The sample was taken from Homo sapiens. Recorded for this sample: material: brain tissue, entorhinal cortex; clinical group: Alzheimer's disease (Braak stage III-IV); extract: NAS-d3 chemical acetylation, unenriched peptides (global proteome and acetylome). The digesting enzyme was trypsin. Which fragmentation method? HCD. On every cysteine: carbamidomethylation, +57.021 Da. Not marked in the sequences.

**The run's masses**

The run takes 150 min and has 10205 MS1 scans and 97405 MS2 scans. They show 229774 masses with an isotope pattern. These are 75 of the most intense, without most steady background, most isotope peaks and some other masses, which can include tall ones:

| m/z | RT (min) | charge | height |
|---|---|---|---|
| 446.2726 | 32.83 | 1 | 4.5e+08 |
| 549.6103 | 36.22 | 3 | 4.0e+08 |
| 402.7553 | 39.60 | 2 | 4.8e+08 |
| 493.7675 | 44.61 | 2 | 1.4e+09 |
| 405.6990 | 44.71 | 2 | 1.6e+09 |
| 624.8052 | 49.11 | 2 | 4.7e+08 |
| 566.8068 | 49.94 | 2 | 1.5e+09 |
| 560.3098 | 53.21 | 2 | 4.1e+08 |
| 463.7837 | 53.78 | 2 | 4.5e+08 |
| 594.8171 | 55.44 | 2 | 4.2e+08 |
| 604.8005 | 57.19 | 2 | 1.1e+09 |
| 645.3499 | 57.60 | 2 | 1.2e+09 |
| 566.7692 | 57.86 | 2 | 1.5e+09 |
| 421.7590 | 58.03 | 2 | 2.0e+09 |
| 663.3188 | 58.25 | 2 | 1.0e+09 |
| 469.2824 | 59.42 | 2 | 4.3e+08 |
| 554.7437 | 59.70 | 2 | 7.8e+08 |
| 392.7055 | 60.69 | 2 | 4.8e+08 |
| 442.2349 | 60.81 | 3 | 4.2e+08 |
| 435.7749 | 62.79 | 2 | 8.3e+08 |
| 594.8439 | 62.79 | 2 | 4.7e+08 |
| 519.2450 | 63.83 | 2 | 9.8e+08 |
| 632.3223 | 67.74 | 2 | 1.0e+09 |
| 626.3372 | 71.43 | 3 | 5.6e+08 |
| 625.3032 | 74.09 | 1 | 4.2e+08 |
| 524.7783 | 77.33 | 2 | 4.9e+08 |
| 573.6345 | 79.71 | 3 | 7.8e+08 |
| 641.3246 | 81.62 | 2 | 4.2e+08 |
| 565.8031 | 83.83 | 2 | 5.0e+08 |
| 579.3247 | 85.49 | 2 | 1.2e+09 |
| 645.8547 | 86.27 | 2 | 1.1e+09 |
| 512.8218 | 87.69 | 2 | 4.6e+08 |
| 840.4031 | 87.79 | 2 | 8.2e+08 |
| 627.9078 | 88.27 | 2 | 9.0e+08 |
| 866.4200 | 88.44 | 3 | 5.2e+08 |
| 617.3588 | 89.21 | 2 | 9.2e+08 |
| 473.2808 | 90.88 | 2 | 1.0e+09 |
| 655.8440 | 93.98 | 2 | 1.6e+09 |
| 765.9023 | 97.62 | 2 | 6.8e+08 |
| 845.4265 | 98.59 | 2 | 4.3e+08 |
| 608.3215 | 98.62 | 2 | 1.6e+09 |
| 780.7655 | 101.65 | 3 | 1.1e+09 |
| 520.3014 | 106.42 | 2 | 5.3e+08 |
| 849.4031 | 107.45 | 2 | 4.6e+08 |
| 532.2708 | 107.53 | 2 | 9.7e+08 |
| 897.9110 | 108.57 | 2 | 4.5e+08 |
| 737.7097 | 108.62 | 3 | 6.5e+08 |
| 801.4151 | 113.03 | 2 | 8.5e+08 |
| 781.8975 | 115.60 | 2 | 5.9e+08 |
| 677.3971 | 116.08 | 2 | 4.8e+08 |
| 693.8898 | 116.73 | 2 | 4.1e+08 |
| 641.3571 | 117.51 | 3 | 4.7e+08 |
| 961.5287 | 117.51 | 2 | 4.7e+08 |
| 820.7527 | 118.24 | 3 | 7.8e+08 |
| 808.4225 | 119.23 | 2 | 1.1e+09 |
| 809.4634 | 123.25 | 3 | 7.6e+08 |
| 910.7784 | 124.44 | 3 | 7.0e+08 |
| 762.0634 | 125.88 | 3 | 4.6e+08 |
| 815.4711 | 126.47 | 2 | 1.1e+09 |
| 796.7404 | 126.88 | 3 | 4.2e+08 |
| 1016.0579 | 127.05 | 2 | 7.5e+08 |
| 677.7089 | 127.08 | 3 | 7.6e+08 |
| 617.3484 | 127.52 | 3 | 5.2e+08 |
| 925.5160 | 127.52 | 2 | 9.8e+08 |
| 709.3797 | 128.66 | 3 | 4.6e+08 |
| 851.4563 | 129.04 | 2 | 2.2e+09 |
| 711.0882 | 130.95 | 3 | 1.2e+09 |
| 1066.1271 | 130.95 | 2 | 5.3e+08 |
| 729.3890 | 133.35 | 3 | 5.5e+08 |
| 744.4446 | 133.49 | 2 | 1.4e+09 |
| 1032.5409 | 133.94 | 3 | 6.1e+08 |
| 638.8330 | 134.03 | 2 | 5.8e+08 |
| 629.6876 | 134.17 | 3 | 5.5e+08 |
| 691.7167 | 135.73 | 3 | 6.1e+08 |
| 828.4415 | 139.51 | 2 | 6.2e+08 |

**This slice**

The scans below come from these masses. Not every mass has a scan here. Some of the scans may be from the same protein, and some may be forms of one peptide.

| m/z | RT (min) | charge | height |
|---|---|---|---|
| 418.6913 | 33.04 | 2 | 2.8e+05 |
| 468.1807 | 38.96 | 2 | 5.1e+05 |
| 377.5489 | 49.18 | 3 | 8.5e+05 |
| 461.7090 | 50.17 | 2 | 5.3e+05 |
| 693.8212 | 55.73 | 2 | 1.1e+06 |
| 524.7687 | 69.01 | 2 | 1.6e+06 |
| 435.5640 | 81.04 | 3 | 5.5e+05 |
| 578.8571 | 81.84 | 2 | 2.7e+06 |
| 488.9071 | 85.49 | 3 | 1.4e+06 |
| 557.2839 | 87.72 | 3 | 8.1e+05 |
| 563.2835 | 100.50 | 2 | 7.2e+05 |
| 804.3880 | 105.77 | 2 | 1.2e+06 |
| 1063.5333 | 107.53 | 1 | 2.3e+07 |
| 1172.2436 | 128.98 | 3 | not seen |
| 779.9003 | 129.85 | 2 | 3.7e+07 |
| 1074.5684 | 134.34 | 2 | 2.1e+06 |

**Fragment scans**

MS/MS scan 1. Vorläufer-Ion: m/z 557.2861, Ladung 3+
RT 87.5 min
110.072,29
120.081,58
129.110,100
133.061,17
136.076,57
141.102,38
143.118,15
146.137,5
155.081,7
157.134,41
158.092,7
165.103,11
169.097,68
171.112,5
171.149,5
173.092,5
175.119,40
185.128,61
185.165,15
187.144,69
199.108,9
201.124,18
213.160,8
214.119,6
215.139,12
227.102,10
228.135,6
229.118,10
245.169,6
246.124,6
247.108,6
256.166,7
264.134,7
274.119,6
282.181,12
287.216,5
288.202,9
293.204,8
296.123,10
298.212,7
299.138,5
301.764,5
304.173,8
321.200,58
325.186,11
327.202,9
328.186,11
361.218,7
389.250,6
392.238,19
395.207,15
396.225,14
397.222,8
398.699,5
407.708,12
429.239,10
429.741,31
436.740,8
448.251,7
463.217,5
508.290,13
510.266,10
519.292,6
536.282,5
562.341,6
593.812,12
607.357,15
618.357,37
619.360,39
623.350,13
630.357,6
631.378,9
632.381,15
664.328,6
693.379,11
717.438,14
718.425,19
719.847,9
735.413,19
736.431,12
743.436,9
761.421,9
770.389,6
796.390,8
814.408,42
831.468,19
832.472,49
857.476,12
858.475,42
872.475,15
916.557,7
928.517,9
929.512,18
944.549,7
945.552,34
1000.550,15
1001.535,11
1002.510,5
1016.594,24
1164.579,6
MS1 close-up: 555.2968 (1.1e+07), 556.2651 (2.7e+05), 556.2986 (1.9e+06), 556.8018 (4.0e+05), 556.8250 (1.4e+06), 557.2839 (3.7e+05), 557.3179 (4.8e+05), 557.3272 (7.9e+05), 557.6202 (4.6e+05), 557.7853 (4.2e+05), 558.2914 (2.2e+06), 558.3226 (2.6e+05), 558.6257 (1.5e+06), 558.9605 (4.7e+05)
Match: TLQYYEHQVIGYR (0.99)
Protein: Guanylate cyclase soluble subunit alpha-2 (GUCY1A2, P33402)
Fragment ions:
175.119: y1 +R
395.207: y3 +GY
508.290: y4 +I
607.357: y5 +V
735.413: y6 +Q
872.475: y7 +H
436.740: y7++
1164.579: y9 +YE
664.328: y10++ +Y
215.139: b2 +TL
158.092: y1-NH3
719.847: y11-NH3++
325.186: b3-H2O
187.144: a2
110.072: immonium H
136.076: immonium Y

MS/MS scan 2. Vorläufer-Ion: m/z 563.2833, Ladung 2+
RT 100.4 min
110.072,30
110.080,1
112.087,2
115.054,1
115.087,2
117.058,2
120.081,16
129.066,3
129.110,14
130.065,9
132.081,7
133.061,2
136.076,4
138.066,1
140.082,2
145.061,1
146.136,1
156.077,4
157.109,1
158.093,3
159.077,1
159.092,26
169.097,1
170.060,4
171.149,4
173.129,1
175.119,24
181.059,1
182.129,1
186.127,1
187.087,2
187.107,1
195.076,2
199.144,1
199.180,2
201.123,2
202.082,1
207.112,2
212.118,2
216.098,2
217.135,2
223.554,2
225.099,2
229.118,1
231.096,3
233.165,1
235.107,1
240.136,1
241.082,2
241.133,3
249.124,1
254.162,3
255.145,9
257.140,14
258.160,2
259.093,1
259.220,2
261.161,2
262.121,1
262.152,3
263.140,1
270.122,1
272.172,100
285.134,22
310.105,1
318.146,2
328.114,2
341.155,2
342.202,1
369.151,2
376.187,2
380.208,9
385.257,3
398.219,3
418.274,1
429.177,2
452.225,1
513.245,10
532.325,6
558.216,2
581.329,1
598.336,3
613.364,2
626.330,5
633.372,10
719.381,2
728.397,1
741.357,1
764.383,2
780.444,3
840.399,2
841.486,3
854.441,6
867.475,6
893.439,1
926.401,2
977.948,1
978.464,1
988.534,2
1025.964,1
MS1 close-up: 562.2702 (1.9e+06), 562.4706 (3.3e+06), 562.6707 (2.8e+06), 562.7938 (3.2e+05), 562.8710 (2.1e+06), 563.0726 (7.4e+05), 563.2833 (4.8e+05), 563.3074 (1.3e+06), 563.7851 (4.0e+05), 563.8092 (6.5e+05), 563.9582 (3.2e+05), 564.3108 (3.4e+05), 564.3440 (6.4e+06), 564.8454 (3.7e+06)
Match: EESFTFIPR (0.99)
Protein: Guanylate cyclase soluble subunit alpha-2 (GUCY1A2, P33402)
Fragment ions:
175.119: y1 +R
272.172: y2 +P
385.257: y3 +I
532.325: y4 +F
633.372: y5 +T
780.444: y6 +F
867.475: y7 +S
259.093: b2 +EE
157.109: y1-H2O
158.093: y1-NH3
254.162: y2-H2O
255.145: y2-NH3
241.082: b2-H2O
328.114: b3-H2O
231.096: a2
112.087: immonium R-NH3
120.081: immonium F

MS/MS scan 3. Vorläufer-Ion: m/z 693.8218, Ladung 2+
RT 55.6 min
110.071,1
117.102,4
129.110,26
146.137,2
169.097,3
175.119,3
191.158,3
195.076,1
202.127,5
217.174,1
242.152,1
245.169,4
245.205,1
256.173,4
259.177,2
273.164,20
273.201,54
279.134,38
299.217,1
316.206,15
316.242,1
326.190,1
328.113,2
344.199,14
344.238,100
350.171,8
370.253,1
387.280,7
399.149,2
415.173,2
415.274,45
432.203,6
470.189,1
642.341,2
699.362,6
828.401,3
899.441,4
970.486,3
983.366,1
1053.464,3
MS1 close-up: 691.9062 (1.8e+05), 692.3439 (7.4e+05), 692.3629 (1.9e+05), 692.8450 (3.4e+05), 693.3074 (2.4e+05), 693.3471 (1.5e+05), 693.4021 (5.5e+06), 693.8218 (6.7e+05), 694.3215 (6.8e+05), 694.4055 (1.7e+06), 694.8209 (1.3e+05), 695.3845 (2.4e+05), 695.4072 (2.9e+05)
Match: ETDAAAEGPIPCR (0.90)
Protein: Disks large-associated protein 4 (DLGAP4, Q9Y2H0)
Fragment ions:
175.119: y1 +R
432.203: y3 +PC
642.341: y5 +PI
699.362: y6 +G
828.401: y7 +E
899.441: y8 +A
970.486: y9 +A
415.173: y3-NH3
328.113: b3-H2O
399.149: b4-H2O
470.189: b5-H2O

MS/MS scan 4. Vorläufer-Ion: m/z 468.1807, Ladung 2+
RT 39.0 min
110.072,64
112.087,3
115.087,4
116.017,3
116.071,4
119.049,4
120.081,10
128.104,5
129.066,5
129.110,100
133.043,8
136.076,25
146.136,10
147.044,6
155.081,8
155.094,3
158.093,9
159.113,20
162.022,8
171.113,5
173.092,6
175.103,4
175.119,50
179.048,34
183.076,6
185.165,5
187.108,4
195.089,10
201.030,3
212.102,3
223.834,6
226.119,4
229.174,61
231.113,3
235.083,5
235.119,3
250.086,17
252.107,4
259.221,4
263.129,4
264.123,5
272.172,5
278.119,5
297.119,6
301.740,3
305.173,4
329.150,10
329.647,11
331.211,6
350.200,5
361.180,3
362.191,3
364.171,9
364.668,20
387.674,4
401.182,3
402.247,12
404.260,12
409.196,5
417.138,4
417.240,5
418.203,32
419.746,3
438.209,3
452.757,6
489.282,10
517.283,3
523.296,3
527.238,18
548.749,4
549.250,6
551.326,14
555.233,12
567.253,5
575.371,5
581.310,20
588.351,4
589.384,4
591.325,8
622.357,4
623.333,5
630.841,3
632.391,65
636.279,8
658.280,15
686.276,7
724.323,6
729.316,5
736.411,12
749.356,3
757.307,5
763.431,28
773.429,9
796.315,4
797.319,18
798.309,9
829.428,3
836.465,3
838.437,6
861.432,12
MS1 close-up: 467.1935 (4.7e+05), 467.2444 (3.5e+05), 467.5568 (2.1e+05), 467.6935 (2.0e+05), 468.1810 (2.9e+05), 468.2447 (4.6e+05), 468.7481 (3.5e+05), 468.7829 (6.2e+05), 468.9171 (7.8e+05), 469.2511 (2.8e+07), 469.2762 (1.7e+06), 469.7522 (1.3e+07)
Match: not identified

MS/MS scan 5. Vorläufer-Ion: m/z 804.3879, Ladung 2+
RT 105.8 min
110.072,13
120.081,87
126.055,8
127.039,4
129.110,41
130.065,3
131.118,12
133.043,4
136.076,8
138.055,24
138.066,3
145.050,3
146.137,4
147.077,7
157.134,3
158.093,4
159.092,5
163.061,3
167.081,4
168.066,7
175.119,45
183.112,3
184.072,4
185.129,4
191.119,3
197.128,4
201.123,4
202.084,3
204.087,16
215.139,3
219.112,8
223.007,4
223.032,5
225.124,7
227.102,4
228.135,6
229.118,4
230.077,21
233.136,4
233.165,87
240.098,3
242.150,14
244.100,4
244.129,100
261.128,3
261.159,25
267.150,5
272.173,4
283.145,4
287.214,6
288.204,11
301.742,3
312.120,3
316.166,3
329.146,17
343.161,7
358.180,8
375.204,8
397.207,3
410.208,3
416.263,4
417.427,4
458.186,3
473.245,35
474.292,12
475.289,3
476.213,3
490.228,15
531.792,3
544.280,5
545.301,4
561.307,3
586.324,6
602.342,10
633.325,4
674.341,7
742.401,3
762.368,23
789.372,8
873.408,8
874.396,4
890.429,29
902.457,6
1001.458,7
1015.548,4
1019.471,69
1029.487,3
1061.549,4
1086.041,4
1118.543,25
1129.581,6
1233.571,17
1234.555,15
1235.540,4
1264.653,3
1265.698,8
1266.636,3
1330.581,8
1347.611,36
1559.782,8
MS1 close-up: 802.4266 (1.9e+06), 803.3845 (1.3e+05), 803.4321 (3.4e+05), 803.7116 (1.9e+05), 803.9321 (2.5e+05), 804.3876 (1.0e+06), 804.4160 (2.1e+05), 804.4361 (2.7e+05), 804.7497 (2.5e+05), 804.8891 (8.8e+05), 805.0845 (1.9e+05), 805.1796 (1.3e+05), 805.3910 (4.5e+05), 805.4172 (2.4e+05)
Match: FINDVEQCQWIR (0.99)
Protein: 2-oxoglutarate dehydrogenase-like, mitochondrial (OGDHL, Q9ULD0)
Fragment ions:
175.119: y1 +R
288.204: y2 +I
602.342: y4 +QW
762.368: y5 +C
890.429: y6 +Q
1019.471: y7 +E
1118.543: y8 +V
1233.571: y9 +D
1347.611: y10 +N
261.159: b2 +FI
375.204: b3 +N
490.228: b4 +D
158.093: y1-NH3
873.408: y6-NH3
1001.458: y7-H2O
1330.581: y10-NH3
358.180: b3-NH3
233.165: a2
201.123: int VE-CO
202.084: int ND-CO
228.135: int IN
229.118: int VE
230.077: int ND
329.146: int NDV
343.161: int IND
458.186: int NDVE
120.081: immonium F
133.043: immonium C(cam)
159.092: immonium W

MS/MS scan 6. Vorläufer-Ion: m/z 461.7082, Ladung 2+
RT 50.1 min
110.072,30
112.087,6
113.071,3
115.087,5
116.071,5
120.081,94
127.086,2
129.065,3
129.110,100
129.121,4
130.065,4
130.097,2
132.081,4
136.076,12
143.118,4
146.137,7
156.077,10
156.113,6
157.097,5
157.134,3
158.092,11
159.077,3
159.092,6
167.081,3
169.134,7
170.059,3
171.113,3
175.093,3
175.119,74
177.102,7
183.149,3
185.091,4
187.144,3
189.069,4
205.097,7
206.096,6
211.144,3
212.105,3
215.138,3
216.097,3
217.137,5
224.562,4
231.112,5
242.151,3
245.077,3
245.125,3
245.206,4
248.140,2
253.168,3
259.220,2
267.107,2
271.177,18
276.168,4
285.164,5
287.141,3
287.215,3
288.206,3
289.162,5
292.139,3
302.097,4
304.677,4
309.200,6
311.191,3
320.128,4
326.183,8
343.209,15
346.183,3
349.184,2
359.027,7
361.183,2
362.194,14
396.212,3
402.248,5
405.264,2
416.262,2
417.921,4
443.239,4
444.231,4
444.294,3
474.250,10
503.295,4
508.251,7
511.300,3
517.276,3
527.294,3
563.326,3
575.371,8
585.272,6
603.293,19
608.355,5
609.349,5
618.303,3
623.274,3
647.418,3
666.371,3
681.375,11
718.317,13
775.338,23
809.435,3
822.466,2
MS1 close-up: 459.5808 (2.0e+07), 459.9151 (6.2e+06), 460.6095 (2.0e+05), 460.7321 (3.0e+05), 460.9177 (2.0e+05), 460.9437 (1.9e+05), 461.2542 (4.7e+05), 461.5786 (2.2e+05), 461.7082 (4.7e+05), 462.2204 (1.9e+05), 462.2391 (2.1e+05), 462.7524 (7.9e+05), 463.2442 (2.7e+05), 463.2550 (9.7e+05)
Match: FGDEMPAR (0.99)
Protein: Voltage-dependent P/Q-type calcium channel subunit alpha-1A (CACNA1A, O00555)
Fragment ions:
175.119: y1 +R
343.209: y3 +PA
474.250: y4 +M
603.293: y5 +E
718.317: y6 +D
775.338: y7 +G
205.097: b2 +FG
320.128: b3 +D
158.092: y1-NH3
326.183: y3-NH3
177.102: a2
302.097: int GDE
112.087: immonium R-NH3
120.081: immonium F

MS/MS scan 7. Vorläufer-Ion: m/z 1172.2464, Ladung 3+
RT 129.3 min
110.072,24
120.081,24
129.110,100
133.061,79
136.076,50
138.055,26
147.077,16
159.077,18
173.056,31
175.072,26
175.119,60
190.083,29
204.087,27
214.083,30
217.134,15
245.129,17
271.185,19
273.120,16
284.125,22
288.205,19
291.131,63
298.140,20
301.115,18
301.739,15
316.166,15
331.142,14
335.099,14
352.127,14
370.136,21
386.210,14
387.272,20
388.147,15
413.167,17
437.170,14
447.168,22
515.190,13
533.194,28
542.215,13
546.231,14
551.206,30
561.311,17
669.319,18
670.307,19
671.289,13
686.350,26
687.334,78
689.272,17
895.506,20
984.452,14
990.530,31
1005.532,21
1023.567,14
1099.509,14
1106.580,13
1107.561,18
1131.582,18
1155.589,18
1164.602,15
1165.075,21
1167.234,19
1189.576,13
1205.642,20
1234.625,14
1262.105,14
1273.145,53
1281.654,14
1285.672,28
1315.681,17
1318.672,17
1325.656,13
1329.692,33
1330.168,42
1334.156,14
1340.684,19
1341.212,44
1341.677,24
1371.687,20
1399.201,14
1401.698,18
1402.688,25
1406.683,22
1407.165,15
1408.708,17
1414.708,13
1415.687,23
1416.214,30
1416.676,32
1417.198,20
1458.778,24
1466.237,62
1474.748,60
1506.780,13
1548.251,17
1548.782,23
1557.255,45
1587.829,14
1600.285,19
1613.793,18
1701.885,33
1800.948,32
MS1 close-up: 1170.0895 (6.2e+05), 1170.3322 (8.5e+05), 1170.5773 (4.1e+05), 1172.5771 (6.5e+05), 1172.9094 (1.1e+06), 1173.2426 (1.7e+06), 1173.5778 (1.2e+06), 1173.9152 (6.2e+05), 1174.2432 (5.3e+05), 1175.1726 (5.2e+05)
Match: unknown

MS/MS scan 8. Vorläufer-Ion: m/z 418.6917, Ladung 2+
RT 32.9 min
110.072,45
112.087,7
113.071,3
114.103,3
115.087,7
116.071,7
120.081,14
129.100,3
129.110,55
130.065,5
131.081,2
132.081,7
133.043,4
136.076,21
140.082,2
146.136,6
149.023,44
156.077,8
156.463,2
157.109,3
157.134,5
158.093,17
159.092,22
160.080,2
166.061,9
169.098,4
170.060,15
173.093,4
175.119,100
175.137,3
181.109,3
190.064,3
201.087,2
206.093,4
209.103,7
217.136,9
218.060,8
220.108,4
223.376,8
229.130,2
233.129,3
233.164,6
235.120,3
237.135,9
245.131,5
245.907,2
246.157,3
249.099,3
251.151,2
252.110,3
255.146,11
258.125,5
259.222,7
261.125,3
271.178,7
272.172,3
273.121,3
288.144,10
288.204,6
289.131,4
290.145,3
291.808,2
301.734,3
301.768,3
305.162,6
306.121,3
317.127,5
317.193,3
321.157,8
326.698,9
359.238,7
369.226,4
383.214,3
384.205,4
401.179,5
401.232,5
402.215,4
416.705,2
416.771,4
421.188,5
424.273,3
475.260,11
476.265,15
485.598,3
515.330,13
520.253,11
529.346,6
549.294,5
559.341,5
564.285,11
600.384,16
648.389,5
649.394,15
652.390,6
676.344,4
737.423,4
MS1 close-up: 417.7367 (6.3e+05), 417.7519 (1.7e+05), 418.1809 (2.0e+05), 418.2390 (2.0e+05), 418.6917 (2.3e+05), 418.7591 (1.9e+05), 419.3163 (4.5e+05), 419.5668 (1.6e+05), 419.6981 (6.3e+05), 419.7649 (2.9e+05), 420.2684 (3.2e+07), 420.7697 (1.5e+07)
Match: CGVVMDR (0.99)
Protein: Alpha-adducin (ADD1, P35611)
Fragment ions:
175.119: y1 +R
290.145: y2 +D
421.188: y3 +M
520.253: y4 +V
676.344: y6 +GV
218.060: b2 +CG
317.127: b3 +V
157.109: y1-H2O
158.093: y1-NH3
273.121: y2-NH3
133.043: a1
190.064: a2
289.131: a3
112.087: immonium R-NH3

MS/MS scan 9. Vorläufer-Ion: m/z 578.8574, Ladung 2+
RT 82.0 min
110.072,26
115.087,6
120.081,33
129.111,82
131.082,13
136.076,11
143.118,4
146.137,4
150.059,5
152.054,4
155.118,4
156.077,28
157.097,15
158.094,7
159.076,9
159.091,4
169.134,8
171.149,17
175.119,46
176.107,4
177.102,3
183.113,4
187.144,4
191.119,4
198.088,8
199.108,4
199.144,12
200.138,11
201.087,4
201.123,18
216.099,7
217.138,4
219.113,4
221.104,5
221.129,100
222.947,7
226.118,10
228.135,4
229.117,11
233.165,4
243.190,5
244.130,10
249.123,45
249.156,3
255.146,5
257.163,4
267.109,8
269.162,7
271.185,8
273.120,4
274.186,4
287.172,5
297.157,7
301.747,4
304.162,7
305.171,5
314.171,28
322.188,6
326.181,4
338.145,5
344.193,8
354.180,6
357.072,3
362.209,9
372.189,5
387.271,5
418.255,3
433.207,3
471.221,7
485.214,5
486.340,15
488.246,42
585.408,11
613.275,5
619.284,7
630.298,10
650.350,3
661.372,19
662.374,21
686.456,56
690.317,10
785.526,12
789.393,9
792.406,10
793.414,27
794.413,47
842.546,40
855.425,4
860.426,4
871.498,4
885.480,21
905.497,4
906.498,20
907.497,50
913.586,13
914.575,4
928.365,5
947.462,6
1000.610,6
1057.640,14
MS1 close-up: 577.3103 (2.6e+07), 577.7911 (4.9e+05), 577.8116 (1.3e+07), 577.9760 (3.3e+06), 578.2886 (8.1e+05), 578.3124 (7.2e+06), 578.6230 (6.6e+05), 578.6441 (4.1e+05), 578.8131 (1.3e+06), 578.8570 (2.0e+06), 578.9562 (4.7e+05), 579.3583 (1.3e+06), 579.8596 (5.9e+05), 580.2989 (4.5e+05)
Match: VGSAGVTVVIVR (0.99)
Protein: Phosphoserine aminotransferase (PSAT1, Q9Y617)
Fragment ions:
175.119: y1 +R
274.186: y2 +V
387.271: y3 +I
486.340: y4 +V
585.408: y5 +V
686.456: y6 +T
785.526: y7 +V
842.546: y8 +G
913.586: y9 +A
1000.610: y10 +S
1057.640: y11 +G
157.097: b2 +VG
244.130: b3 +S
372.189: b5 +AG
158.094: y1-NH3
257.163: y2-NH3
226.118: b3-H2O
297.157: b4-H2O
354.180: b5-H2O
344.193: a5
198.088: int GSA-H2O
216.099: int GSA
228.135: int AGV
273.120: int GSAG

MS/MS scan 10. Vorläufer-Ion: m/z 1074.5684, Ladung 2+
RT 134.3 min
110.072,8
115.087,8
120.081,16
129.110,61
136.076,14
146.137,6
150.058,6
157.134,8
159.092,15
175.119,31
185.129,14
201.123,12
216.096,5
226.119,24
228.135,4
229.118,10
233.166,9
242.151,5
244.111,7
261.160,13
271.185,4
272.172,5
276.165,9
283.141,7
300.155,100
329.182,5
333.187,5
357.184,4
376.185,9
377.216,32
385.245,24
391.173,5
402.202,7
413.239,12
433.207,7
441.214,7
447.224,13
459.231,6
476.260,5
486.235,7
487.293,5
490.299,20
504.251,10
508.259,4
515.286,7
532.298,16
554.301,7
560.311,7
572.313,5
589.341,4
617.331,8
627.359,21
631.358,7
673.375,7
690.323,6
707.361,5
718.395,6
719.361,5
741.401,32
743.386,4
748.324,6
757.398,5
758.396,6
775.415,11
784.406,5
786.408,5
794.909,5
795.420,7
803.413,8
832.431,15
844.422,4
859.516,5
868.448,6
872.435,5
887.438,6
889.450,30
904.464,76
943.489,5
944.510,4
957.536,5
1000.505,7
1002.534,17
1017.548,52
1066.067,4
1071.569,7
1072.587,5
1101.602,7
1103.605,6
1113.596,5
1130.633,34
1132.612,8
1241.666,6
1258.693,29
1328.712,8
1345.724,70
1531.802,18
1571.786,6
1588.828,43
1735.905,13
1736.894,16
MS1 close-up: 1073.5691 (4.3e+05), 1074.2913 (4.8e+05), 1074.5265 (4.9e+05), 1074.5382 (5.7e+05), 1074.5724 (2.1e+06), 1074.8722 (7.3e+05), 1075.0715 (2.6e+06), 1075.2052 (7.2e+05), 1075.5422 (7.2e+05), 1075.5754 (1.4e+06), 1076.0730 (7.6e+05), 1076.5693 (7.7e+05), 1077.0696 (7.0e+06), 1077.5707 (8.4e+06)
Match: LADLFGWSQLIYNHITTR (0.99)
Protein: Alpha-adducin (ADD1, P35611)
Fragment ions:
175.119: y1 +R
276.165: y2 +T
377.216: y3 +T
490.299: y4 +I
627.359: y5 +H
741.401: y6 +N
904.464: y7 +Y
1017.548: y8 +I
1130.633: y9 +L
1258.693: y10 +Q
1345.724: y11 +S
1531.802: y12 +W
1588.828: y13 +G
794.909: y13++
1735.905: y14 +F
868.448: y14++
185.129: b2 +LA
300.155: b3 +D
413.239: b4 +L
560.311: b5 +F
617.331: b6 +G
803.413: b7 +W
887.438: y7-NH3
1113.596: y9-NH3
1241.666: y10-NH3
757.398: y12-H2O++
1571.786: y13-NH3
786.408: y13-NH3++
872.435: b8-H2O
157.134: a2
385.245: a4
775.415: a7
201.123: int DL-CO
229.118: int DL
233.166: int LF-CO
242.151: int QL
244.111: int GW
261.160: int LF
329.182: int SQL
376.185: int DLF
433.207: int DLFG
447.224: int ADLF
110.072: immonium H
120.081: immonium F
136.076: immonium Y
159.092: immonium W
1736.894: y14 M+1

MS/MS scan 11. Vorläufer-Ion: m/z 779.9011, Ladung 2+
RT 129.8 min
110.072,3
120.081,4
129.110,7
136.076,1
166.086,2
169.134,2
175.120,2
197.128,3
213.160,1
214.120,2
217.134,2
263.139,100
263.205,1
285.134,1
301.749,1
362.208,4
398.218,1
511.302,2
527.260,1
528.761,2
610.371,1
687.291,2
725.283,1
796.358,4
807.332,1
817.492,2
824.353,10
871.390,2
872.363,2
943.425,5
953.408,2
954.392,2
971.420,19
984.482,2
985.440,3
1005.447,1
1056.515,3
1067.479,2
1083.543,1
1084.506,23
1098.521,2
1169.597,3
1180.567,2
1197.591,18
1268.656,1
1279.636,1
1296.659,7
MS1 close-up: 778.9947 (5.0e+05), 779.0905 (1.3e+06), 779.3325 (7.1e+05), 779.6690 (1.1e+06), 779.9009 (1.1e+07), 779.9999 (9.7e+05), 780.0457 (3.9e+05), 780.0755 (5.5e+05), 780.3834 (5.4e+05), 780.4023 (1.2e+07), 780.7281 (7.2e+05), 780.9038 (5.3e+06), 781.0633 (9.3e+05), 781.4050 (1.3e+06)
Match: VNSEQEHFLIVPF (0.99)
Protein: Alpha-adducin (ADD1, P35611)
Fragment ions:
166.086: y1 +F
263.139: y2 +P
362.208: y3 +V
214.120: b2 +VN
687.291: b6
824.353: b7 +H
971.420: b8 +F
1084.506: b9 +L
1197.591: b10 +I
1296.659: b11 +V
807.332: b7-NH3
953.408: b8-H2O
954.392: b8-NH3
1067.479: b9-NH3
1180.567: b10-NH3
1279.636: b11-NH3
796.358: a7
943.425: a8
1056.515: a9
1169.597: a10
1268.656: a11
169.134: int VP-CO
197.128: int VP
213.160: int IV
285.134: int HF
398.218: int HFL
511.302: int HFLI
527.260: int EHFL
110.072: immonium H
120.081: immonium F

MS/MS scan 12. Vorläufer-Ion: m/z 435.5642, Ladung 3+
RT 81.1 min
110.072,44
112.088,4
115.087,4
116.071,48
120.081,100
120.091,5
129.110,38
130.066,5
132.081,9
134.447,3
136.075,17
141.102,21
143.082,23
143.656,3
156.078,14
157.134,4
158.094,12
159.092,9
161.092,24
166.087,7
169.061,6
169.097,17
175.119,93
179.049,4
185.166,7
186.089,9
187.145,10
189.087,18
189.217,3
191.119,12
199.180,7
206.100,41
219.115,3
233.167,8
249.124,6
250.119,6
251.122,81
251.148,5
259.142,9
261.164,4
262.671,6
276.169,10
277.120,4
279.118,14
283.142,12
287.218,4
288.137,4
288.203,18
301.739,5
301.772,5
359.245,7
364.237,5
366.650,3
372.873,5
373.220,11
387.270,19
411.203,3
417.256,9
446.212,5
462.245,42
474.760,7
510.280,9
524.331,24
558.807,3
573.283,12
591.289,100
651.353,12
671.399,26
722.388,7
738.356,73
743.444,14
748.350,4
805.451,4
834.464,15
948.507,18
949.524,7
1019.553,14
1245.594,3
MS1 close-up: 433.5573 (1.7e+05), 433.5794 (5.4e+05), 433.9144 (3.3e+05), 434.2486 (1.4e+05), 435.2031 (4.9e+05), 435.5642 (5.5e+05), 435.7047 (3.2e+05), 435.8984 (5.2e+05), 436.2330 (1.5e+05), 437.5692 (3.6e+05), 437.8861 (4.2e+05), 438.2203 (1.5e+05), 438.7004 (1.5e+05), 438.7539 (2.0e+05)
Match: STPANYFHVLR (0.99)
Protein: 2-oxoglutarate dehydrogenase-like, mitochondrial (OGDHL, Q9ULD0)
Fragment ions:
175.119: y1 +R
288.203: y2 +L
387.270: y3 +V
524.331: y4 +H
262.671: y4++
671.399: y5 +F
834.464: y6 +Y
948.507: y7 +N
474.760: y7++
1019.553: y8 +A
510.280: y8++
558.807: y9++ +P
372.873: y9+++
189.087: b2 +ST
158.094: y1-NH3
161.092: a2
283.142: int PAN
110.072: immonium H
112.088: immonium R-NH3
120.081: immonium F
136.075: immonium Y

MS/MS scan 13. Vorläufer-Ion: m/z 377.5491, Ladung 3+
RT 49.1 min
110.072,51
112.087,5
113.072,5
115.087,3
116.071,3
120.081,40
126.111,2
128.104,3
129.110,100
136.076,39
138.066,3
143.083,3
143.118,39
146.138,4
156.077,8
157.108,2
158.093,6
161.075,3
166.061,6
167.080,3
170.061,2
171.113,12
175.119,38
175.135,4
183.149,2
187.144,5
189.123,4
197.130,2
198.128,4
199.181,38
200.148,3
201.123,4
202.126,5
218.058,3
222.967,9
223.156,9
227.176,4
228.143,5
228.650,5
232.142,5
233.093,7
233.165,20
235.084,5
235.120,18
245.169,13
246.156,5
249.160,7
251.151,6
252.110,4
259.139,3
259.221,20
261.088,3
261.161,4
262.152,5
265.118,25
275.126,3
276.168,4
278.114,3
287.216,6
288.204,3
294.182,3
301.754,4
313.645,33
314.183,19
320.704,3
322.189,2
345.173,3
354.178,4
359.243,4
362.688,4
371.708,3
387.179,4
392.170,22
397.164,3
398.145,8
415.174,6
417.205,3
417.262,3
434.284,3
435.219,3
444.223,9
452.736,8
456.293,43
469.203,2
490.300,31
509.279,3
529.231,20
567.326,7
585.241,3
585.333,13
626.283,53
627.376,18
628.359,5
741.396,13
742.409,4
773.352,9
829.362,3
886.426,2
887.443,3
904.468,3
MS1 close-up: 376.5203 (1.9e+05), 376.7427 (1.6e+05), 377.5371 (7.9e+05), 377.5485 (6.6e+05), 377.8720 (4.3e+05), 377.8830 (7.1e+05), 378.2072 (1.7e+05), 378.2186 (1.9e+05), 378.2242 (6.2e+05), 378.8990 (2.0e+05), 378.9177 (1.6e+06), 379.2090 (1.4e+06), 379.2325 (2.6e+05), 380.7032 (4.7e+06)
Against scan 10, this peptide measures about 1017.50 Da lighter. Recurring here: scan 10's y1, y2, y4, y6 and y7.
Match: LIYNHITTR (0.99)
Protein: Alpha-adducin (ADD1, P35611)
Fragment ions:
175.119: y1 +R
276.168: y2 +T
490.300: y4 +IT
314.183: y5++ +H
741.396: y6 +N
904.468: y7 +Y
452.736: y7++
509.279: y8++ +I
227.176: b2 +LI
157.108: y1-H2O
158.093: y1-NH3
259.139: y2-NH3
362.688: y6-NH3++
887.443: y7-NH3
444.223: y7-NH3++
199.181: a2
415.174: int YNH
110.072: immonium H
112.087: immonium R-NH3
136.076: immonium Y

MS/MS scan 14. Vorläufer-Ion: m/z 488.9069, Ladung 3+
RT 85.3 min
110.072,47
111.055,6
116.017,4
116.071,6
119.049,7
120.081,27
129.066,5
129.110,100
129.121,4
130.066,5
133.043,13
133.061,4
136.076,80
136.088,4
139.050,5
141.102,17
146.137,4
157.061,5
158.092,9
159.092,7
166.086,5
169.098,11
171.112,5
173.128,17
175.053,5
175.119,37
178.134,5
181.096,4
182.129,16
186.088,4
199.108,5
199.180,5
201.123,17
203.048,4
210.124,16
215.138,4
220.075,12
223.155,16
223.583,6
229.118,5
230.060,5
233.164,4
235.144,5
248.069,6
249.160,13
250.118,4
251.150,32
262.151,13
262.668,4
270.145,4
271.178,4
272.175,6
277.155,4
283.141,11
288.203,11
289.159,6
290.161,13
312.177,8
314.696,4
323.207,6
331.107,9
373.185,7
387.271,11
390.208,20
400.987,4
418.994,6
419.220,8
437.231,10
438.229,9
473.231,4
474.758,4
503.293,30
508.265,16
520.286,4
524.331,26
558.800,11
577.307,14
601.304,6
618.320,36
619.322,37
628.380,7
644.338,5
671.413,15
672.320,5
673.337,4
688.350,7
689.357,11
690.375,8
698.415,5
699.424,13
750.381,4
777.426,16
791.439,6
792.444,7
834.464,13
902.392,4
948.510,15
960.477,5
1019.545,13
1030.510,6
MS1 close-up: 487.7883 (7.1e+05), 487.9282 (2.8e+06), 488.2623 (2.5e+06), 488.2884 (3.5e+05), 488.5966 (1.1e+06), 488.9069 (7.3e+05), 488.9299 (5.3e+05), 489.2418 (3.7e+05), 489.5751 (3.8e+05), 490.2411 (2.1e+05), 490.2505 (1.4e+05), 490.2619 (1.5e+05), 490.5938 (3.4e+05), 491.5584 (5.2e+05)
Relative to scan 12, the neutral mass is about 160.03 Da heavier. The peaks in common include that scan's y3, y4, y4++, y6, y7, y7++, y8 and y9++.
Match: CSTPANYFHVLR (0.99)
Protein: 2-oxoglutarate dehydrogenase-like, mitochondrial (OGDHL, Q9ULD0)
Fragment ions:
175.119: y1 +R
288.203: y2 +L
387.271: y3 +V
524.331: y4 +H
262.668: y4++
834.464: y6 +YF
948.510: y7 +N
474.758: y7++
1019.545: y8 +A
558.800: y9++ +P
248.069: b2 +CS
158.092: y1-NH3
271.178: y2-NH3
230.060: b2-H2O
331.107: b3-H2O
133.043: a1
220.075: a2
270.145: int TPA
283.141: int PAN
110.072: immonium H
120.081: immonium F
136.076: immonium Y

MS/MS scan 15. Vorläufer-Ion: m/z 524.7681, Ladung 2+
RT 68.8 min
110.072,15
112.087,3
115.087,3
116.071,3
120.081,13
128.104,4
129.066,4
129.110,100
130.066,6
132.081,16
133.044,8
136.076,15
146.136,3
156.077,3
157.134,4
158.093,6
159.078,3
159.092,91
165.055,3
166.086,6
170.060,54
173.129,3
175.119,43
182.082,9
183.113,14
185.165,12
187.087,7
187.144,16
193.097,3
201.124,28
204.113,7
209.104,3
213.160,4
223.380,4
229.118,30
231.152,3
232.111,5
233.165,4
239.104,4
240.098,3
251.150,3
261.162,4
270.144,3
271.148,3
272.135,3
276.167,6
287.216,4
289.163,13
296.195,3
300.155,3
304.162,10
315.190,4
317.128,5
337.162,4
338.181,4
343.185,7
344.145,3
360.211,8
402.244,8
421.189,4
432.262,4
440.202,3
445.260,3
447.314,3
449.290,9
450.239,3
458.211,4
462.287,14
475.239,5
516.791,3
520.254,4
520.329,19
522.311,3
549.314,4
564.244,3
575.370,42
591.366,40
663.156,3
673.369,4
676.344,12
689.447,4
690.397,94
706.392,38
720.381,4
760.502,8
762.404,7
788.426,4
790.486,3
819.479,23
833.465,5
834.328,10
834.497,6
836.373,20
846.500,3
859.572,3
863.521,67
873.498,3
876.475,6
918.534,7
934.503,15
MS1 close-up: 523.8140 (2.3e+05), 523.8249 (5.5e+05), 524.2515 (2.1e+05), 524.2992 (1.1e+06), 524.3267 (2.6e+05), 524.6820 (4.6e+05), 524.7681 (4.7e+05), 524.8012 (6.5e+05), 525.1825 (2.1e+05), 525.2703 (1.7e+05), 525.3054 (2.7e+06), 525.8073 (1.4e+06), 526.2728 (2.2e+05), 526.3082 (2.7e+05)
Relative to scan 8, the neutral mass is about 212.15 Da heavier. Shared peaks include that scan's y1, y3, y4 and y6.
Match: VLCGVVMDR (0.70)
Protein: Alpha-adducin (ADD1, P35611), if the peptide is right
Fragment ions:
175.119: y1 +R
421.189: y3 +MD
520.254: y4 +V
676.344: y6 +GV
836.373: y7 +C
475.239: y8++ +L
213.160: b2 +VL
158.093: y1-NH3
272.135: y2-H2O
185.165: a2
112.087: immonium R-NH3
133.044: immonium C(cam)

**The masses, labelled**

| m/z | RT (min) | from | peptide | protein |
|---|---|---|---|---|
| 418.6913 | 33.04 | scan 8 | CGVVMDR | ADD1 |
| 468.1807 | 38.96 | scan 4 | unlabelled | - |
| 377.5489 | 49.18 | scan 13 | LIYNHITTR | ADD1 |
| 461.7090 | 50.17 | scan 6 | FGDEMPAR | CACNA1A |
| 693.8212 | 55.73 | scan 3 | ETDAAAEGPIPCR | DLGAP4 |
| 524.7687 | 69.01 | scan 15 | VLCGVVMDR (uncertain) | ADD1, if the peptide is right |
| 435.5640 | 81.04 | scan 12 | STPANYFHVLR | OGDHL |
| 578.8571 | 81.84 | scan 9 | VGSAGVTVVIVR | PSAT1 |
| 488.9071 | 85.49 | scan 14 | CSTPANYFHVLR | OGDHL |
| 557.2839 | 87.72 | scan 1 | TLQYYEHQVIGYR | GUCY1A2 |
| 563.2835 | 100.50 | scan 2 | EESFTFIPR | GUCY1A2 |
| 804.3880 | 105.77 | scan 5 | FINDVEQCQWIR | OGDHL |
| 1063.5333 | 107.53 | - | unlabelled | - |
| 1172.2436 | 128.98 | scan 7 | unlabelled | - |
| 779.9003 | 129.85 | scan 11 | VNSEQEHFLIVPF | ADD1 |
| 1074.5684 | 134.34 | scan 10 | LADLFGWSQLIYNHITTR | ADD1 |

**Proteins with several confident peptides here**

- Scans 1 and 2: 2 peptides of Guanylate cyclase soluble subunit alpha-2 (GUCY1A2, P33402). These scans cover residues 112-124 and 669-677 of its 732 residues.
- Scans 5, 12 and 14: 3 peptides of 2-oxoglutarate dehydrogenase-like, mitochondrial (OGDHL, Q9ULD0). These scans cover residues 211-222 and 818-829 of its 1010 residues.
- Scans 8, 10, 11 and 13: 4 peptides of Alpha-adducin (ADD1, P35611). These scans cover residues 155-185 and 525-531 of its 737 residues. Scan 15 may belong here too.